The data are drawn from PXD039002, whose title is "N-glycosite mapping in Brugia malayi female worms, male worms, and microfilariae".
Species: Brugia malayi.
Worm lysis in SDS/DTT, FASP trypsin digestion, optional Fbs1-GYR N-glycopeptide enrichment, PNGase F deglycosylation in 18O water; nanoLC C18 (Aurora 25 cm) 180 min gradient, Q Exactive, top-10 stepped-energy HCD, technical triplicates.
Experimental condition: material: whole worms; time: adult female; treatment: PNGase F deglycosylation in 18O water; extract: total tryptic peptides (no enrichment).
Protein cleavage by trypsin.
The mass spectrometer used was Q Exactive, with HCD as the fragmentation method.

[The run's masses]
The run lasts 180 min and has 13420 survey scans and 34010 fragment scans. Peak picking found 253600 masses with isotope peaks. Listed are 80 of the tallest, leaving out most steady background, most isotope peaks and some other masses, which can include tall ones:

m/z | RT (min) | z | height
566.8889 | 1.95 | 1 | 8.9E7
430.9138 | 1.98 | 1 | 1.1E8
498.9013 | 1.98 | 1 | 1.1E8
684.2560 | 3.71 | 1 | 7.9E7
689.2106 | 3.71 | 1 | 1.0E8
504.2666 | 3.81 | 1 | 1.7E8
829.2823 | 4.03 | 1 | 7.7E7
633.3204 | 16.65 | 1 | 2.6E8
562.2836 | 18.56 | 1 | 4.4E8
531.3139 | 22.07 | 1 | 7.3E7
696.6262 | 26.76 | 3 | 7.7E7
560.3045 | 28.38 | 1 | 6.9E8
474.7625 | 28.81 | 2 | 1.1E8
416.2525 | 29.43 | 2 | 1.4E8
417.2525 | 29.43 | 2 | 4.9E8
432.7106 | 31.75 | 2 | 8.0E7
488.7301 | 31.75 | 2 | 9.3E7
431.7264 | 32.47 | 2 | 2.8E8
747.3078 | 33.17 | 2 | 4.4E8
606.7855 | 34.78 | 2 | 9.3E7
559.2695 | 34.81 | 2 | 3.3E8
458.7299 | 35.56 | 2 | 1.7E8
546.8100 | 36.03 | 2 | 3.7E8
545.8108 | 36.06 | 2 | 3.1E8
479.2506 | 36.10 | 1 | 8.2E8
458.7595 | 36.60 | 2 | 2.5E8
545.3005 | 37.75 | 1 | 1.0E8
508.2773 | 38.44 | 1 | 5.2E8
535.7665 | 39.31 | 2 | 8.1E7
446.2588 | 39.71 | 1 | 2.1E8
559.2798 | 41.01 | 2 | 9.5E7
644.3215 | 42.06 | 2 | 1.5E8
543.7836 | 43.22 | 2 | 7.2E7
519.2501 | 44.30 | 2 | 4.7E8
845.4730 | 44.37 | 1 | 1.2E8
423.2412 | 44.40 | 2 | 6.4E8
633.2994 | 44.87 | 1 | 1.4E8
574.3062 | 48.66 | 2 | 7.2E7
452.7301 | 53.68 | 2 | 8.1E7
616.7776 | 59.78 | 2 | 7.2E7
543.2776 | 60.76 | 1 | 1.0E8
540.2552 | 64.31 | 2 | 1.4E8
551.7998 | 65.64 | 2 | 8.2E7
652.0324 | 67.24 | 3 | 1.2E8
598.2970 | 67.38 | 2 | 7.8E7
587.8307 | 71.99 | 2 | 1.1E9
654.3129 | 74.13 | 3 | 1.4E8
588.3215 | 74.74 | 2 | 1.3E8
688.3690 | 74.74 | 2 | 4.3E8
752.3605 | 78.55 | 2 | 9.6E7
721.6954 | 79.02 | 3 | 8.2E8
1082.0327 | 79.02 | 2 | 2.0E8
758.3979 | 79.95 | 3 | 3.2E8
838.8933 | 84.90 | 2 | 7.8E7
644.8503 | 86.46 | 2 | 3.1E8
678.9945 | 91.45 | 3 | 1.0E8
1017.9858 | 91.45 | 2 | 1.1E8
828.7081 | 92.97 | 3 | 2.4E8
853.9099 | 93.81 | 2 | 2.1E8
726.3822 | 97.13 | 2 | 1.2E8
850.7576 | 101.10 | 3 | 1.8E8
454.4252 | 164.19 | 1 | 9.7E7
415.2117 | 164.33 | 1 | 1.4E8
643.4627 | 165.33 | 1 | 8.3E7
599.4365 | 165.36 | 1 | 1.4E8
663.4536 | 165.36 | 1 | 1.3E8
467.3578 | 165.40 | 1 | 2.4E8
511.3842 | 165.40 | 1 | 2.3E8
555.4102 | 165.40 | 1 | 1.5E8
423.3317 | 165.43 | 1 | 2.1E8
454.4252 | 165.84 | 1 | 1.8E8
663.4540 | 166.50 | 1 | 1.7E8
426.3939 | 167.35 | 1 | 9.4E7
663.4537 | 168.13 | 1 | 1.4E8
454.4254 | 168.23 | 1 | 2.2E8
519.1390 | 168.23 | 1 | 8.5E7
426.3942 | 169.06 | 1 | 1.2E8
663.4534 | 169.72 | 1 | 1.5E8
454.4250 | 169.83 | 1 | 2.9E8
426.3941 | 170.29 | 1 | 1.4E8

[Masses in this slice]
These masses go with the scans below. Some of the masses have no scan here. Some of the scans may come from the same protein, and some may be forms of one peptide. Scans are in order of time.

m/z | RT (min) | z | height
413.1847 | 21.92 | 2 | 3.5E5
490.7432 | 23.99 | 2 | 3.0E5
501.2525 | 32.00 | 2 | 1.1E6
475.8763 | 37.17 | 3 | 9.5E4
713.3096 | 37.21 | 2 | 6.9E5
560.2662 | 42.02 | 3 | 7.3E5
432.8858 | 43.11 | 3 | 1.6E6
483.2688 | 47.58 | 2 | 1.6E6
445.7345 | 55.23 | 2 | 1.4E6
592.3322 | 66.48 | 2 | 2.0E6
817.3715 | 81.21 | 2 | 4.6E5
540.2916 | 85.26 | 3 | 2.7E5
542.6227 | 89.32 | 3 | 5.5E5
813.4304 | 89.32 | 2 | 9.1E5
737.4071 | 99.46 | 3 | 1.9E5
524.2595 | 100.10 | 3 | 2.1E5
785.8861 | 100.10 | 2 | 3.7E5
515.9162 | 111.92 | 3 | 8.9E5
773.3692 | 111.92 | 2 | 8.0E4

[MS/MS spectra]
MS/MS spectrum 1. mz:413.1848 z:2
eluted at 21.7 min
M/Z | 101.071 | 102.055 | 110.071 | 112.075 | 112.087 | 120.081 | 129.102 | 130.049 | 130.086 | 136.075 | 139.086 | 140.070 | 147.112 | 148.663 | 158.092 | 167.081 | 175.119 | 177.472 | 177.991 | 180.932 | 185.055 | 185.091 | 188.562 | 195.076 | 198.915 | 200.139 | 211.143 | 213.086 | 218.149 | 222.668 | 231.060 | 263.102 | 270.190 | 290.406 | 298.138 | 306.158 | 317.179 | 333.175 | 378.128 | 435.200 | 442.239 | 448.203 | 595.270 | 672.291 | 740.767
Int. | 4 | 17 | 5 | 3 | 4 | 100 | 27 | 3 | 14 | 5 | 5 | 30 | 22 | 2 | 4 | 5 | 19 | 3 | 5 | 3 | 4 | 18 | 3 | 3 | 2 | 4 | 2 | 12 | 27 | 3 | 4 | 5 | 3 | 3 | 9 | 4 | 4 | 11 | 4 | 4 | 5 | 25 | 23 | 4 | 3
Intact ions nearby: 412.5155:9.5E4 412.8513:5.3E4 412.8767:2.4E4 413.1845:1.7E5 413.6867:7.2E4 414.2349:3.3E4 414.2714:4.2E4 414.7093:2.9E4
Possible identities: {"ETFDDAK": "near certain"}
Protein: Uncharacterized protein (Bm17550, A0A4E9FGQ4)
Fragment annotation: 102.055 a1, 120.081 immonium F, 129.102 y1-18, 130.086 y1-17, 147.112 y1, 200.139 y2-18, 213.086 b2-18, 218.149 y2, 231.060 DD internal, 263.102 FD internal, 298.138 y5^2+, 333.175 y3, 378.128 FDD internal, 448.203 y4, 595.270 y5

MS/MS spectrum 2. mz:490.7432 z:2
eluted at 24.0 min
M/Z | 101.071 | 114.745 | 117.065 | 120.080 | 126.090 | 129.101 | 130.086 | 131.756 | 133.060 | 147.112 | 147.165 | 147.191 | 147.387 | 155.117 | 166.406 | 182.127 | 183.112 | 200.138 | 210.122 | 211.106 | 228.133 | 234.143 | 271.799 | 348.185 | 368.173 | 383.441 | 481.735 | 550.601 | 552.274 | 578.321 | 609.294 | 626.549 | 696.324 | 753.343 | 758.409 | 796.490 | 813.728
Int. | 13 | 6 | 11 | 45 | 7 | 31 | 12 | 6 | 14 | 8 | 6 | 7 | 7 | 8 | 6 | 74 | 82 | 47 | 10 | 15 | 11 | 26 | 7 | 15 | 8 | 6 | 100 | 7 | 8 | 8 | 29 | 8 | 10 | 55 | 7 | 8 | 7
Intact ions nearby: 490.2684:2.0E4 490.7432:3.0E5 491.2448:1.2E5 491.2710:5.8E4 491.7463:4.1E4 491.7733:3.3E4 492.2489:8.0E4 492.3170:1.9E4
Possible identities: {"QVGSGGFGGSK": "near certain"}
Protein: BMA-MAOC-1 (bma-maoc-1, A0A0J9XM38)
Fragment annotation: 101.071 a1, 120.080 immonium F, 129.101 y1-18, 130.086 y1-17, 147.112 y1, 200.138 a2, 210.122 b2-18, 211.106 b2-17, 228.133 b2, 234.143 y2, 348.185 y4, 368.173 y9-18^2+, 481.735 precursor-18^2+, 552.274 y6, 609.294 y7, 696.324 y8, 753.343 y9

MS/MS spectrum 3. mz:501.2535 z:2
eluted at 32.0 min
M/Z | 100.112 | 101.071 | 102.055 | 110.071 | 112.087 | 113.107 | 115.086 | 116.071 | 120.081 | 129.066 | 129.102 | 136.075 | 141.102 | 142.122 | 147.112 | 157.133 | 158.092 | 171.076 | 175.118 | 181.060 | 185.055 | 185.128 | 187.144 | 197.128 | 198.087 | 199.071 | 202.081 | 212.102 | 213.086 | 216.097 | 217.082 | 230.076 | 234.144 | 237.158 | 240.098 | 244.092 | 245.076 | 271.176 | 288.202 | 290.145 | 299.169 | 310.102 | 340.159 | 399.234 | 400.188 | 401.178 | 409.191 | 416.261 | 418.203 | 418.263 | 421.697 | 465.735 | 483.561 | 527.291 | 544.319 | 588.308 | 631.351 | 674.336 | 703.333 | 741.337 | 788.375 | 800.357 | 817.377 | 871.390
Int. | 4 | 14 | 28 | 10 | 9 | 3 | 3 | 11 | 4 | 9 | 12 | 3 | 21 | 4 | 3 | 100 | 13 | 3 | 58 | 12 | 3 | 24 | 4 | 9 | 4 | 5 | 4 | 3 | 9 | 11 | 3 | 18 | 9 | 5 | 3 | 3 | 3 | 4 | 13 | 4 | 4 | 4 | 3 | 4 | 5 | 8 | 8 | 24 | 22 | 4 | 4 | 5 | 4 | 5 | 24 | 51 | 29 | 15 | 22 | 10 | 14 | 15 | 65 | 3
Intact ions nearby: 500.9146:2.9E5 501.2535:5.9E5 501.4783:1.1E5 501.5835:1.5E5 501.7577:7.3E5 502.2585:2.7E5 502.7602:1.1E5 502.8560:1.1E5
Possible identities: {"ALNDGIQDR": "near certain"}
Protein: Bm2551 (Bm1_18850, A0A8L7SZK8)
Fragment annotation: 101.071 immonium Q, 112.087 immonium R-17, 157.133 a2, 158.092 y1-17, 175.118 y1, 185.128 b2, 202.081 ND-28 internal, 216.097 QD-28 internal, 230.076 ND internal, 244.092 QD internal, 271.176 a3, 290.145 y2, 299.169 b3, 400.188 y3-18, 401.178 y3-17, 409.191 y7^2+, 418.203 y3, 465.735 y8^2+, 588.308 y5, 703.333 y6, 800.357 y7-17, 817.377 y7

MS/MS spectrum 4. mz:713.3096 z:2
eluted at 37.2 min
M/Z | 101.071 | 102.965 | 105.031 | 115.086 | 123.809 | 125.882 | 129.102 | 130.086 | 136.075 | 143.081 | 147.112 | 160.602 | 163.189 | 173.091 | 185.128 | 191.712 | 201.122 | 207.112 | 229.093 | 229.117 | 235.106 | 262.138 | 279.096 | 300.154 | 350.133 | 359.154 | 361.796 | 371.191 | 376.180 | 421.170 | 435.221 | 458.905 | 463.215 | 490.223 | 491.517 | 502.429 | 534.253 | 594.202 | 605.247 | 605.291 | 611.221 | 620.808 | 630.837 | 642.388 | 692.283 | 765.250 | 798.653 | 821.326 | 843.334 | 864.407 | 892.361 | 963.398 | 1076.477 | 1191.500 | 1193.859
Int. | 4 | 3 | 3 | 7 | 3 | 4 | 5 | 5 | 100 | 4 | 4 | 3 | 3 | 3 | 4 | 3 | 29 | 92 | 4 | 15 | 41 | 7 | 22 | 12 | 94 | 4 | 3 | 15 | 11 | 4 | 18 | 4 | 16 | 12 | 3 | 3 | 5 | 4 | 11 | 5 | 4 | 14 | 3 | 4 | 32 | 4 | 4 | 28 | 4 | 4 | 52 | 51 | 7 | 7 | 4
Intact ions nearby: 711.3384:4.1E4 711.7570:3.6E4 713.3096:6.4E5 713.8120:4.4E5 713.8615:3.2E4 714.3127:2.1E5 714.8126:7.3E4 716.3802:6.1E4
Possible identities: {"AYDIAAESDNNDK": "near certain"}
Protein: Uncharacterized protein (Bm17550, A0A4E9FGQ4)
Fragment annotation: 115.086 AA-28 internal, 129.102 y1-18, 130.086 y1-17, 136.075 immonium Y, 143.081 AA internal, 147.112 y1, 185.128 IA internal, 201.122 DI-28 internal, 207.112 a2, 229.093 NN internal, 229.117 DI internal, 235.106 b2, 262.138 y2, 279.096 YD internal, 300.154 DIA internal, 350.133 b3, 359.154 y3-17, 371.191 DIAA internal, 376.180 y3, 435.221 a4, 463.215 b4, 490.223 y4, 534.253 b5, 605.247 y5, 605.291 b6, 692.283 y6, 821.326 y7, 892.361 y8, 963.398 y9, 1076.477 y10, 1191.500 y11

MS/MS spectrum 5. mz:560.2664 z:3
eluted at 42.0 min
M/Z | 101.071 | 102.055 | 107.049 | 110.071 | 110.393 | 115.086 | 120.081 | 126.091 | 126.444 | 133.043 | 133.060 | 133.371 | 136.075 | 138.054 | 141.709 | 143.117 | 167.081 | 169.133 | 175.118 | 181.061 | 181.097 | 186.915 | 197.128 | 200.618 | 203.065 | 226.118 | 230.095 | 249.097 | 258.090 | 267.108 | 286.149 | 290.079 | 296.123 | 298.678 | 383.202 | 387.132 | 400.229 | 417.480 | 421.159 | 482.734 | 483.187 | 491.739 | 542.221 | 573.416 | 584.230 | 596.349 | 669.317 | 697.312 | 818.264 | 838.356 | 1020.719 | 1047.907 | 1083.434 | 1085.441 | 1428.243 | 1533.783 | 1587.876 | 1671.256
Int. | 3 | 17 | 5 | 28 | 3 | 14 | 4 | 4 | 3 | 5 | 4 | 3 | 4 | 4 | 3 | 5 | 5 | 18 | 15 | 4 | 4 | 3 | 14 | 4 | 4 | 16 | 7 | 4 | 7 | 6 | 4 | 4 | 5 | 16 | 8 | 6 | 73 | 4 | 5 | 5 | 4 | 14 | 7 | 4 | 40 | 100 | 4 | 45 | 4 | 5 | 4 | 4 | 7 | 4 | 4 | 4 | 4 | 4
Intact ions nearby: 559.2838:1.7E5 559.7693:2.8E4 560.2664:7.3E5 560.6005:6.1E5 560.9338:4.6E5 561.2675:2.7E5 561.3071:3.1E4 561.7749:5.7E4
Possible identities: {"TSEHEIPC(+57.02)EPVPQR": "very likely"}
Protein: BMA-MAOC-1 (bma-maoc-1, A0A0J9XM38)
Fragment annotation: 101.071 immonium Q, 102.055 immonium E, 110.071 immonium H, 133.043 immonium C(cam), 169.133 PV-28 internal, 175.118 y1, 197.128 PV internal, 200.618 y3^2+, 226.118 PQ internal, 230.095 PC(+57.02)-28 internal, 249.097 EH-18 internal, 258.090 PC(+57.02) internal, 267.108 EH internal, 286.149 y2-17, 290.079 C(+57.02)E internal, 298.678 y5^2+, 383.202 y3-17, 387.132 PC(+57.02)E internal, 400.229 y3, 482.734 y8-18^2+, 491.739 y8^2+, 542.221 b9^2+, 584.230 b5, 596.349 y5, 669.317 a6, 697.312 b6, 1083.434 b9

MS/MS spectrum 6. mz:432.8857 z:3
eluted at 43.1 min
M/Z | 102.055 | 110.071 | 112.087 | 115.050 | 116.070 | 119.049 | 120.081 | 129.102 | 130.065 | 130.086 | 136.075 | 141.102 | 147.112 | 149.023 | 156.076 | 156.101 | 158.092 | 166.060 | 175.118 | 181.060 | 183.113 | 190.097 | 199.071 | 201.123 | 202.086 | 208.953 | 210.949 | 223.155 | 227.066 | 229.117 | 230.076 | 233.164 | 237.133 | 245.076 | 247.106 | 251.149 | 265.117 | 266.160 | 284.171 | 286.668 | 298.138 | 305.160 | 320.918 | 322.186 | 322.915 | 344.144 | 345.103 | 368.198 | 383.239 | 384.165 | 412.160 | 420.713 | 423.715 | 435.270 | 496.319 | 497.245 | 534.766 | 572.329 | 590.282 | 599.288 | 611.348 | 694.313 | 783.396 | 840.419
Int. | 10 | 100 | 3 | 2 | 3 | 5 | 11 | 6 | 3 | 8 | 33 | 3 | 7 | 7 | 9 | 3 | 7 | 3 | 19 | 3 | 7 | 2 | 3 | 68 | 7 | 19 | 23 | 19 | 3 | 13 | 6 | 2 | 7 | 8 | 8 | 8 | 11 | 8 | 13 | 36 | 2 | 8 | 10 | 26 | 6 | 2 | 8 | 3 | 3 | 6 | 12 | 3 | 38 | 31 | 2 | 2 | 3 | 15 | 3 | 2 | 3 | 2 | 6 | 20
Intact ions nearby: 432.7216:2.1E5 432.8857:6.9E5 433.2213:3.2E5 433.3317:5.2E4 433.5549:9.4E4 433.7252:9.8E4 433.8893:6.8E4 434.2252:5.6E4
Possible identities: {"VEDIGGDDIVHK": "near certain"}
Protein: Bm2551 (Bm1_18850, A0A8L7SZK8)
Fragment annotation: 102.055 immonium E, 110.071 immonium H, 129.102 y1-18, 130.086 y1-17, 147.112 y1, 201.123 a2, 229.117 b2, 230.076 GGD internal, 266.160 y2-18, 284.171 y2, 344.144 b3, 345.103 GGDD internal, 383.239 y3, 420.713 y8^2+, 496.319 y4, 534.766 y10^2+, 590.282 y11-18^2+, 599.288 y11^2+, 611.348 y5, 783.396 y7, 840.419 y8

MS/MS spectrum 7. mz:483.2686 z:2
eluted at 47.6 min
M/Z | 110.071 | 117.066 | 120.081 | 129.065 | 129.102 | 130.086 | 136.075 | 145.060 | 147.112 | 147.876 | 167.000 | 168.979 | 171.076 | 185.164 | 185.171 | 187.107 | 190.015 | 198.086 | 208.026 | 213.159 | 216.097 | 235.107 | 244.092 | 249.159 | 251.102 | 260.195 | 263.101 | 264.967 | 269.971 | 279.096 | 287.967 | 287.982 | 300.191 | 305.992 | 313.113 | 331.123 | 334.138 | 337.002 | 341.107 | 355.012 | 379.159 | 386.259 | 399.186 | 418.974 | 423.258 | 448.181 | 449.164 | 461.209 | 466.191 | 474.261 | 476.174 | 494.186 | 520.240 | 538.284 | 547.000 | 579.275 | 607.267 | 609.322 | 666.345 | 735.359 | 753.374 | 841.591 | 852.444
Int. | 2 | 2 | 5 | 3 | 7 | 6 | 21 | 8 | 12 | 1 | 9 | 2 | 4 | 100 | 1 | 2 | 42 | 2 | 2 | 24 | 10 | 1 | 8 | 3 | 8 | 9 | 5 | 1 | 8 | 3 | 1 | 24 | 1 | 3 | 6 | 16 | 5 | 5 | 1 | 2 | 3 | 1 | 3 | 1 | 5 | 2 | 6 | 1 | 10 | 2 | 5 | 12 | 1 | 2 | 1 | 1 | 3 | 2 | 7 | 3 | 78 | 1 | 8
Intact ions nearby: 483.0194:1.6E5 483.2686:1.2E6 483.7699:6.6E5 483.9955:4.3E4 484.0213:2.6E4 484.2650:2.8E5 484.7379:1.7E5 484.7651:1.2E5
Possible identities: {"LVSGADYIK": "near certain"}
Protein: Uncharacterized protein (Bm17550, A0A4E9FGQ4)
Fragment annotation: 117.066 SG-28 internal, 129.065 GA internal, 129.102 y1-18, 130.086 y1-17, 136.075 immonium Y, 145.060 SG internal, 147.112 y1, 185.164 a2, 187.107 VS internal, 198.086 SGA-18 internal, 213.159 b2, 216.097 SGA internal, 244.092 GAD internal, 251.102 DY-28 internal, 260.195 y2, 279.096 DY internal, 300.191 b3, 331.123 SGAD internal, 423.258 y3, 474.261 precursor-18^2+, 538.284 y4, 609.322 y5, 666.345 y6, 735.359 y7-18, 753.374 y7, 852.444 y8

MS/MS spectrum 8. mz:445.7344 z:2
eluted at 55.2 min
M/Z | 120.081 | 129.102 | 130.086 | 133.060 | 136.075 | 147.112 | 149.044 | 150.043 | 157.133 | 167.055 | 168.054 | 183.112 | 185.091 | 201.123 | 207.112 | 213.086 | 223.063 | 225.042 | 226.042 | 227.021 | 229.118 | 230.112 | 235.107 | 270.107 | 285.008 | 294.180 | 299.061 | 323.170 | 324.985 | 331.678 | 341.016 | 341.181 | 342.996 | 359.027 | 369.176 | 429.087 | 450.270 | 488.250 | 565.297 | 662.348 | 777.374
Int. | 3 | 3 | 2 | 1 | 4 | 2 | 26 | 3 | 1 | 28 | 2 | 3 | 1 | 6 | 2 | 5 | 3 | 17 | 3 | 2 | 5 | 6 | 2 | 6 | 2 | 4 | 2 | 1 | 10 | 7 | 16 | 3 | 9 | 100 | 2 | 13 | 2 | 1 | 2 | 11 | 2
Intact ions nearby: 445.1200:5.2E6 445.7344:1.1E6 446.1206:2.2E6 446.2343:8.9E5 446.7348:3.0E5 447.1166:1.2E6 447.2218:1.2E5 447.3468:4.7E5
Possible identities: {"IDPDGVFK": "very likely"}
Protein: Sex-regulated protein janus-B (bma-phip-1.2, A0A0H5SAA7)
Fragment annotation: 120.081 immonium F, 129.102 y1-18, 130.086 y1-17, 147.112 y1, 201.123 a2, 229.118 b2, 294.180 y2, 331.678 y6^2+, 450.270 y4, 565.297 y5, 662.348 y6, 777.374 y7

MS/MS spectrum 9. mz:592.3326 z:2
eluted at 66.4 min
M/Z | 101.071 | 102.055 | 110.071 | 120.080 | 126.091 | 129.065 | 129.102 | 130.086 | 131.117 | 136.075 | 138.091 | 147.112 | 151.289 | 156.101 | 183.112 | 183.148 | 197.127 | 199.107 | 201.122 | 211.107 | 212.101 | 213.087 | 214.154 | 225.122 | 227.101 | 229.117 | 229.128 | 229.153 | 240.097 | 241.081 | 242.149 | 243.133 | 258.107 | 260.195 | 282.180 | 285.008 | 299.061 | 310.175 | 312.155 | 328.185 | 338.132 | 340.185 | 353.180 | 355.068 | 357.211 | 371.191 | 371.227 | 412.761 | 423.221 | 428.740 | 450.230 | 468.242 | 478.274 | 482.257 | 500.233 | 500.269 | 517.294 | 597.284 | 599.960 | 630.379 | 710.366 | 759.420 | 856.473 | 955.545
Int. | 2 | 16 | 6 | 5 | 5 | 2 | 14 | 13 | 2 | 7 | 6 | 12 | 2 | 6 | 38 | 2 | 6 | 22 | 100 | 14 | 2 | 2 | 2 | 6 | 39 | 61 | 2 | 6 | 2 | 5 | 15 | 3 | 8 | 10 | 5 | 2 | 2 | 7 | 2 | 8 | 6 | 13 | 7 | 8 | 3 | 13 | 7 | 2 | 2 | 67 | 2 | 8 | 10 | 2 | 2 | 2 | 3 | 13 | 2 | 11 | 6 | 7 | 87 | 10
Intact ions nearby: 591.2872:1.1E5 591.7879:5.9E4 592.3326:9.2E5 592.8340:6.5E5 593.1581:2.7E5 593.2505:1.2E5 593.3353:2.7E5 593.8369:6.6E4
Possible identities: {"EVVPELQEIK": "near certain"}
Protein: Uncharacterized protein (Bm17550, A0A4E9FGQ4)
Fragment annotation: 101.071 immonium Q, 102.055 a1, 129.102 y1-18, 130.086 y1-17, 147.112 y1, 197.127 VP internal, 199.107 PE-28 internal, 201.122 a2, 211.107 b2-18, 214.154 LQ-28 internal, 225.122 EL-18 internal, 227.101 PE internal, 229.117 b2, 240.097 QE-18 internal, 242.149 LQ internal, 243.133 EL internal, 258.107 QE internal, 260.195 y2, 310.175 b3-18, 328.185 b3, 340.185 PEL internal, 353.180 ELQ-18 internal, 371.191 ELQ internal, 371.227 y3-18, 428.740 y7^2+, 468.242 PELQ internal, 478.274 y8^2+, 500.233 ELQE internal, 500.269 y4-17, 517.294 y4, 597.284 PELQE internal, 630.379 y5, 710.366 PELQEI internal, 759.420 y6, 856.473 y7, 955.545 y8

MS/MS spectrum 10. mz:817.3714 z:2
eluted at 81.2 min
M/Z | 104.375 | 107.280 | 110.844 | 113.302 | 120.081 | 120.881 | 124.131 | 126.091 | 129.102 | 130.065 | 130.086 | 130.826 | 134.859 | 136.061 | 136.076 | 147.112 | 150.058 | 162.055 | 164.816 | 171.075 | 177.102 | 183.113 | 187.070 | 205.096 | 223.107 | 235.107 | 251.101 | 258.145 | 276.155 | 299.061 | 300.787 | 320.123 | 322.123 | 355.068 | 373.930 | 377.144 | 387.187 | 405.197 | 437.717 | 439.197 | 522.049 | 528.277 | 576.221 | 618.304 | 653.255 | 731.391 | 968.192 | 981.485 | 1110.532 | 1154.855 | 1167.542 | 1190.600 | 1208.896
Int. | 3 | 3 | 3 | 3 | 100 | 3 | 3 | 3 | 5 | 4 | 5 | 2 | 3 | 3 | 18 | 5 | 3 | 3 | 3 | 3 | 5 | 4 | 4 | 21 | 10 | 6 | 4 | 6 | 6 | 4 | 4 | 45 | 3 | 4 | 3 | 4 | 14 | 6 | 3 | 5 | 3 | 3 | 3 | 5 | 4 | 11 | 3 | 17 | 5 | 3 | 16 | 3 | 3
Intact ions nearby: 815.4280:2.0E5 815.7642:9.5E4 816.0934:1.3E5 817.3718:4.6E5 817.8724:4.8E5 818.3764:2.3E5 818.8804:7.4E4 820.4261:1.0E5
Possible identities: {"FGDFGESYLNVEEK": "near certain"}
Protein: MICOS complex subunit (Bma-moma-1, A0A0J9Y090)
Fragment annotation: 120.081 immonium F, 129.102 y1-18, 130.086 y1-17, 136.076 immonium Y, 147.112 y1, 177.102 a2, 187.070 GE internal, 205.096 b2, 223.107 SY-28 internal, 251.101 SY internal, 258.145 y2-18, 276.155 y2, 320.123 b3, 377.144 GDFG internal, 387.187 y3-18, 405.197 y3, 618.304 y5, 653.255 b6, 731.391 y6, 981.485 y8, 1110.532 y9, 1167.542 y10

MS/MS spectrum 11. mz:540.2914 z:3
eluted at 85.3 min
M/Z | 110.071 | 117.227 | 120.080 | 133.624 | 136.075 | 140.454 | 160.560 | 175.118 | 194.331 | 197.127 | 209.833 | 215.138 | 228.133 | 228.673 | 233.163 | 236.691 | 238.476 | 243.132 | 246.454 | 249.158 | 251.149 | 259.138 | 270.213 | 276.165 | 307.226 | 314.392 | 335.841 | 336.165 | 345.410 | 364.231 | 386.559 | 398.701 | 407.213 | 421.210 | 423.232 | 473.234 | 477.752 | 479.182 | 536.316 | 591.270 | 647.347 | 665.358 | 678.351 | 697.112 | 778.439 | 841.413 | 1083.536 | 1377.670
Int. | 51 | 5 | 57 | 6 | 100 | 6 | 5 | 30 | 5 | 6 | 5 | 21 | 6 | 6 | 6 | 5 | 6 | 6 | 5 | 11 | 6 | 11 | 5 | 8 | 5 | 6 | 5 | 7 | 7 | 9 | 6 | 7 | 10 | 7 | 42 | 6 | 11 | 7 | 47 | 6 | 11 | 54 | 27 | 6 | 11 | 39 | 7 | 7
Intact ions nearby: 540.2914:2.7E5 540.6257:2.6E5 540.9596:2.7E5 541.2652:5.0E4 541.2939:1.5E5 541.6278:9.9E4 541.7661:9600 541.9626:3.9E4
Possible identities: {"ILHGEQYLELFTR": "near certain"}
Protein: BMA-MAOC-1 (bma-maoc-1, A0A0J9XM38)
Fragment annotation: 110.071 immonium H, 120.080 immonium F, 136.075 immonium Y, 175.118 y1, 215.138 LE-28 internal, 243.132 LE internal, 251.149 LH internal, 259.138 y2-17, 276.165 y2, 364.231 b3, 421.210 b7^2+, 423.232 y3, 477.752 b8^2+, 536.316 y4, 647.347 y5-18, 665.358 y5, 678.351 b6, 778.439 y6, 841.413 b7, 1083.536 b9

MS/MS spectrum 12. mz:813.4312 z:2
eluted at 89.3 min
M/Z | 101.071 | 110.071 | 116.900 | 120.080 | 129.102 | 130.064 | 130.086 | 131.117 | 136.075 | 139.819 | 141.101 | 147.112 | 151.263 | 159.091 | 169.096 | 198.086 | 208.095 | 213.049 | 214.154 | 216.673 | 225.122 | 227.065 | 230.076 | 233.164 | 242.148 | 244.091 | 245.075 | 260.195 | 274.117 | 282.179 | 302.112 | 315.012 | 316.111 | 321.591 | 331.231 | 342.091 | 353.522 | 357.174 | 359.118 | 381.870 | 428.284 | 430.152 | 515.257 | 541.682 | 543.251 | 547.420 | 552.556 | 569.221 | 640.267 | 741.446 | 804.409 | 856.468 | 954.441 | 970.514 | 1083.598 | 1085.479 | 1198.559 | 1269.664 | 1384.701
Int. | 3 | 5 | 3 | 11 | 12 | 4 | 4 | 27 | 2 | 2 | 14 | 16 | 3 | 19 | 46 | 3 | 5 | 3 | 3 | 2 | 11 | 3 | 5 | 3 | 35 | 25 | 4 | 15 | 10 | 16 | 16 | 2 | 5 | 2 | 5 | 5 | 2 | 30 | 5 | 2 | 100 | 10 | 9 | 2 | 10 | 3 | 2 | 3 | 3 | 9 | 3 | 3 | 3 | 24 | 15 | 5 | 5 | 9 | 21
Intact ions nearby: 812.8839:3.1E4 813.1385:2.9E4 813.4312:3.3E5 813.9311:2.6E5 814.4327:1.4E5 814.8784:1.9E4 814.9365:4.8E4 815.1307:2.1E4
Possible identities: {"IQDWINDEAIPAIK": "near certain"}
Protein: Uncharacterized protein (Bm17550, A0A4E9FGQ4)
Fragment annotation: 101.071 immonium Q, 129.102 y1-18, 130.086 y1-17, 141.101 PA-28 internal, 147.112 y1, 159.091 immonium W, 169.096 PA internal, 214.154 a2, 225.122 b2-17, 227.065 DE-18 internal, 230.076 ND internal, 242.148 b2, 244.091 QD internal, 245.075 DE internal, 260.195 y2, 274.117 DW-28 internal, 282.179 AIP internal, 302.112 DW internal, 316.111 DEA internal, 331.231 y3, 357.174 b3, 359.118 NDE internal, 428.284 y4, 430.152 NDEA internal, 515.257 a4, 543.251 b4, 741.446 y7, 856.468 y8, 970.514 y9, 1083.598 y10, 1085.479 b9, 1198.559 b10, 1269.664 y11, 1384.701 y12

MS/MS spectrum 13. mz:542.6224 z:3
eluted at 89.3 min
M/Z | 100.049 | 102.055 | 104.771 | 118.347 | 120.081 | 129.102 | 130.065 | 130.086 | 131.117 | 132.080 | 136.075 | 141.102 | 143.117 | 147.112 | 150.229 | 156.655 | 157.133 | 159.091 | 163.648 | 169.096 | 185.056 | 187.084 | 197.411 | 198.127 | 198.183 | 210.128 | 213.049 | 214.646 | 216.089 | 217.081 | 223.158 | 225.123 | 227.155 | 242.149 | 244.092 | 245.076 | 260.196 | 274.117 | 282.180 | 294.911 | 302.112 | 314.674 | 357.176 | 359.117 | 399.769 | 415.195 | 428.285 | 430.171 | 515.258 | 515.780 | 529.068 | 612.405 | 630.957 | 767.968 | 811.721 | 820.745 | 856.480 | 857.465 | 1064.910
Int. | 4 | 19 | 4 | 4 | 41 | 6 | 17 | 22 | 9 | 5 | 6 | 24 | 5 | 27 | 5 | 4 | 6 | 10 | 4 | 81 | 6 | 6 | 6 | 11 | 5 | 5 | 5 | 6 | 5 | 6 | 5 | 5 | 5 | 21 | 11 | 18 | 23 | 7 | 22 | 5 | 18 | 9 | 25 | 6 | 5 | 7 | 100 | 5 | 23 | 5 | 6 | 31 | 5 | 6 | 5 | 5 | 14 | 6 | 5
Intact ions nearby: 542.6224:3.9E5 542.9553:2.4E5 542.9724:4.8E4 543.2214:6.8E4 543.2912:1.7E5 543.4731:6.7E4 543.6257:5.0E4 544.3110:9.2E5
Same neutral mass as scan 12, at another charge and at about the same time. The peaks in common include that scan's b2, b3, y1, y2, y4 and y8.
Possible identities: {"IQDWINDEAIPAIK": "near certain"}
Protein: Uncharacterized protein (Bm17550, A0A4E9FGQ4)
Fragment annotation: 102.055 immonium E, 129.102 y1-18, 130.086 y1-17, 147.112 y1, 159.091 immonium W, 214.646 y4^2+, 225.123 b2-17, 242.149 b2, 260.196 y2, 282.180 AIP internal, 357.176 b3, 359.117 NDE internal, 415.195 DWI internal, 428.285 y4, 430.171 QDW internal, 612.405 y6, 856.480 y8

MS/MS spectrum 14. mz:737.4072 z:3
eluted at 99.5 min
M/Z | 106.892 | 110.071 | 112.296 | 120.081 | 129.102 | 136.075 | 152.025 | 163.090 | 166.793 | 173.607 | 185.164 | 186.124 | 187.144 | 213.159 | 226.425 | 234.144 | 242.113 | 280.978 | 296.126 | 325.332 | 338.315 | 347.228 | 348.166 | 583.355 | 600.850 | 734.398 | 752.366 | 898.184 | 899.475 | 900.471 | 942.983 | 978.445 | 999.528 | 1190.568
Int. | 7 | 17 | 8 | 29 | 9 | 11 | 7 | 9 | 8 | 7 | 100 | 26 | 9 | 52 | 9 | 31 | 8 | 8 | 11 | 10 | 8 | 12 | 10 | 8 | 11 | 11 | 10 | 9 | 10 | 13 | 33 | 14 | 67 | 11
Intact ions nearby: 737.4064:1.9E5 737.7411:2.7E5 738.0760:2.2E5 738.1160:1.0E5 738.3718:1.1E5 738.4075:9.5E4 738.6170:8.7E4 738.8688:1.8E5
Possible identities: {"IVISNAFIDLHEVPESVISK": "very likely"}
Protein: BMA-MAOC-1 (bma-maoc-1, A0A0J9XM38)
Fragment annotation: 110.071 immonium H, 120.081 immonium F, 129.102 y1-18, 185.164 a2, 213.159 b2, 234.144 y2, 347.228 y3, 899.475 y16^2+, 942.983 y17^2+, 999.528 y18^2+

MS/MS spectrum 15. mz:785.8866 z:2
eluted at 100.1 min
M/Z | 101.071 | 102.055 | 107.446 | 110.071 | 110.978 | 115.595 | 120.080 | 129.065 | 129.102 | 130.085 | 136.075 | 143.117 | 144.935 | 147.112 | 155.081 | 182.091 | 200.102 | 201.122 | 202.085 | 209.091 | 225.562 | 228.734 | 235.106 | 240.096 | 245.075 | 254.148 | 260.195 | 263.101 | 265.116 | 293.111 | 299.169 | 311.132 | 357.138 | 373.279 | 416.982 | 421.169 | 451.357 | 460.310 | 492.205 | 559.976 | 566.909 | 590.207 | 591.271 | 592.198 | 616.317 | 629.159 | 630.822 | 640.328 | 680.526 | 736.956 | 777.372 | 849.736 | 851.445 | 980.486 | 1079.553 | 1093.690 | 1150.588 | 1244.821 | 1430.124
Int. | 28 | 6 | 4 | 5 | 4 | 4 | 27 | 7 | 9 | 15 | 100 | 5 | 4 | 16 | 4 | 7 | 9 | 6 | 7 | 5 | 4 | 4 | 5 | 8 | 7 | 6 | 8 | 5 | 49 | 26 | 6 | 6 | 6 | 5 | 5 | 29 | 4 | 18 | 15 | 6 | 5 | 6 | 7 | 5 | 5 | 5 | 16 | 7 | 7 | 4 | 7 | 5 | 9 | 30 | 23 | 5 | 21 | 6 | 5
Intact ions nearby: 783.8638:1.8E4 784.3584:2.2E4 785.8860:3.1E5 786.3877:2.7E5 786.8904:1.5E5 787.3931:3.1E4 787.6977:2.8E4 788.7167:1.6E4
Possible identities: {"YEQAVEDFESLLK": "near certain"}
Protein: Bm2551 (Bm1_18850, A0A8L7SZK8)
Fragment annotation: 101.071 immonium Q, 102.055 immonium E, 120.080 immonium F, 129.102 y1-18, 130.085 y1-17, 136.075 immonium Y, 147.112 y1, 200.102 QA internal, 201.122 SL internal, 235.106 DF-28 internal, 245.075 ED internal, 260.195 y2, 263.101 DF internal, 265.116 a2, 293.111 b2, 299.169 QAV internal, 373.279 y3, 421.169 b3, 460.310 y4, 492.205 b4, 591.271 b5, 630.822 y11-18^2+, 777.372 precursor-17^2+, 851.445 y7, 980.486 y8, 1079.553 y9, 1150.588 y10

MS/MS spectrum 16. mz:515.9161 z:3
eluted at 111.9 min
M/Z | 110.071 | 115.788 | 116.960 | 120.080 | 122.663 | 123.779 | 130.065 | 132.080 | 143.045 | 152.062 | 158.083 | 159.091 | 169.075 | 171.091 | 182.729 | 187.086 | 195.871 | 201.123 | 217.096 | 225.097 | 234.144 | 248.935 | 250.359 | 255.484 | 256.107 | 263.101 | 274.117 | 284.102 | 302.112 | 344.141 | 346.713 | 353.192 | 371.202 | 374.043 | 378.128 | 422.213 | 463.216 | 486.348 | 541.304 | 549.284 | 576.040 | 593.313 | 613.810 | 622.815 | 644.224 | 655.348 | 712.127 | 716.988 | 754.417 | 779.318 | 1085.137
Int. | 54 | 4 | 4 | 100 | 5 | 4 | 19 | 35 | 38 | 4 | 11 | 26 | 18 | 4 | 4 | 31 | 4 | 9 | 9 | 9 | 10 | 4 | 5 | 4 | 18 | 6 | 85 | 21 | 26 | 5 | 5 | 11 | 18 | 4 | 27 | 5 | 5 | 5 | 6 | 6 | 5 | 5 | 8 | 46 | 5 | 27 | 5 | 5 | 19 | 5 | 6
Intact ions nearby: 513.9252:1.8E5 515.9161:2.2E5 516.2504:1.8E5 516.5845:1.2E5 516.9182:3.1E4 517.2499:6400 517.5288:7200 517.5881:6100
Possible identities: {"DWFDDLVNGLHSK": "near certain"}
Protein: Uncharacterized protein (Bm17550, A0A4E9FGQ4)
Fragment annotation: 110.071 immonium H, 120.080 immonium F, 159.091 immonium W, 225.097 HS internal, 234.144 y2, 263.101 FD internal, 274.117 a2, 284.102 b2-18, 302.112 b2, 344.141 DDL internal, 353.192 y3-18, 371.202 y3, 378.128 FDD internal, 422.213 NGLH internal, 541.304 y5, 549.284 y10^2+, 613.810 y11-18^2+, 622.815 y11^2+, 655.348 y6, 754.417 y7

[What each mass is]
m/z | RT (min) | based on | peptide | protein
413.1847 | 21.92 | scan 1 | ETFDDAK | Uncharacterized protein (A0A4E9FGQ4)
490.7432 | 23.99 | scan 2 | QVGSGGFGGSK | bma-maoc-1
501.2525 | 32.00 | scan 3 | ALNDGIQDR | Bm2551 (A0A8L7SZK8)
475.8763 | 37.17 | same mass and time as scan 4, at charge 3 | AYDIAAESDNNDK | Uncharacterized protein (A0A4E9FGQ4)
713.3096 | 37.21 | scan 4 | AYDIAAESDNNDK | Uncharacterized protein (A0A4E9FGQ4)
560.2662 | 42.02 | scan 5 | TSEHEIPC(+57.02)EPVPQR | bma-maoc-1
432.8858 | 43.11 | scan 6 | VEDIGGDDIVHK | Bm2551 (A0A8L7SZK8)
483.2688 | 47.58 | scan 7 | LVSGADYIK | Uncharacterized protein (A0A4E9FGQ4)
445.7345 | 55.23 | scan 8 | IDPDGVFK | bma-phip-1.2
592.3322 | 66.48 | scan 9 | EVVPELQEIK | Uncharacterized protein (A0A4E9FGQ4)
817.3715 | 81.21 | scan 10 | FGDFGESYLNVEEK | Bma-moma-1
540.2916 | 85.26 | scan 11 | ILHGEQYLELFTR | bma-maoc-1
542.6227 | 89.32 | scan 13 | IQDWINDEAIPAIK | Uncharacterized protein (A0A4E9FGQ4)
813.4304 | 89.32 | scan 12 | IQDWINDEAIPAIK | Uncharacterized protein (A0A4E9FGQ4)
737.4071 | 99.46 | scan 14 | IVISNAFIDLHEVPESVISK | bma-maoc-1
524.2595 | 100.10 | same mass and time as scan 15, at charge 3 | YEQAVEDFESLLK | Bm2551 (A0A8L7SZK8)
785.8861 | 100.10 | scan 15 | YEQAVEDFESLLK | Bm2551 (A0A8L7SZK8)
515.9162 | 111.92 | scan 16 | DWFDDLVNGLHSK | Uncharacterized protein (A0A4E9FGQ4)
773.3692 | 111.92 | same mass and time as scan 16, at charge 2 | DWFDDLVNGLHSK | Uncharacterized protein (A0A4E9FGQ4)

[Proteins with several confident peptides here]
- Scans 1, 4, 7, 9, 12, 13 and 16: 6 peptides of Uncharacterized protein (Bm17550, A0A4E9FGQ4). These scans cover residues 24-45, 54-60, 72-85, 98-107 and 109-121 of its 125 residues.
- Scans 2, 5, 11 and 14: 4 peptides of BMA-MAOC-1 (bma-maoc-1, A0A0J9XM38). These scans cover residues 79-91, 140-164 and 274-293 of its 309 residues.
- Scans 3, 6 and 15: 3 peptides of Bm2551 (Bm1_18850, A0A8L7SZK8). These scans cover residues 33-53 and 188-200 of its 269 residues.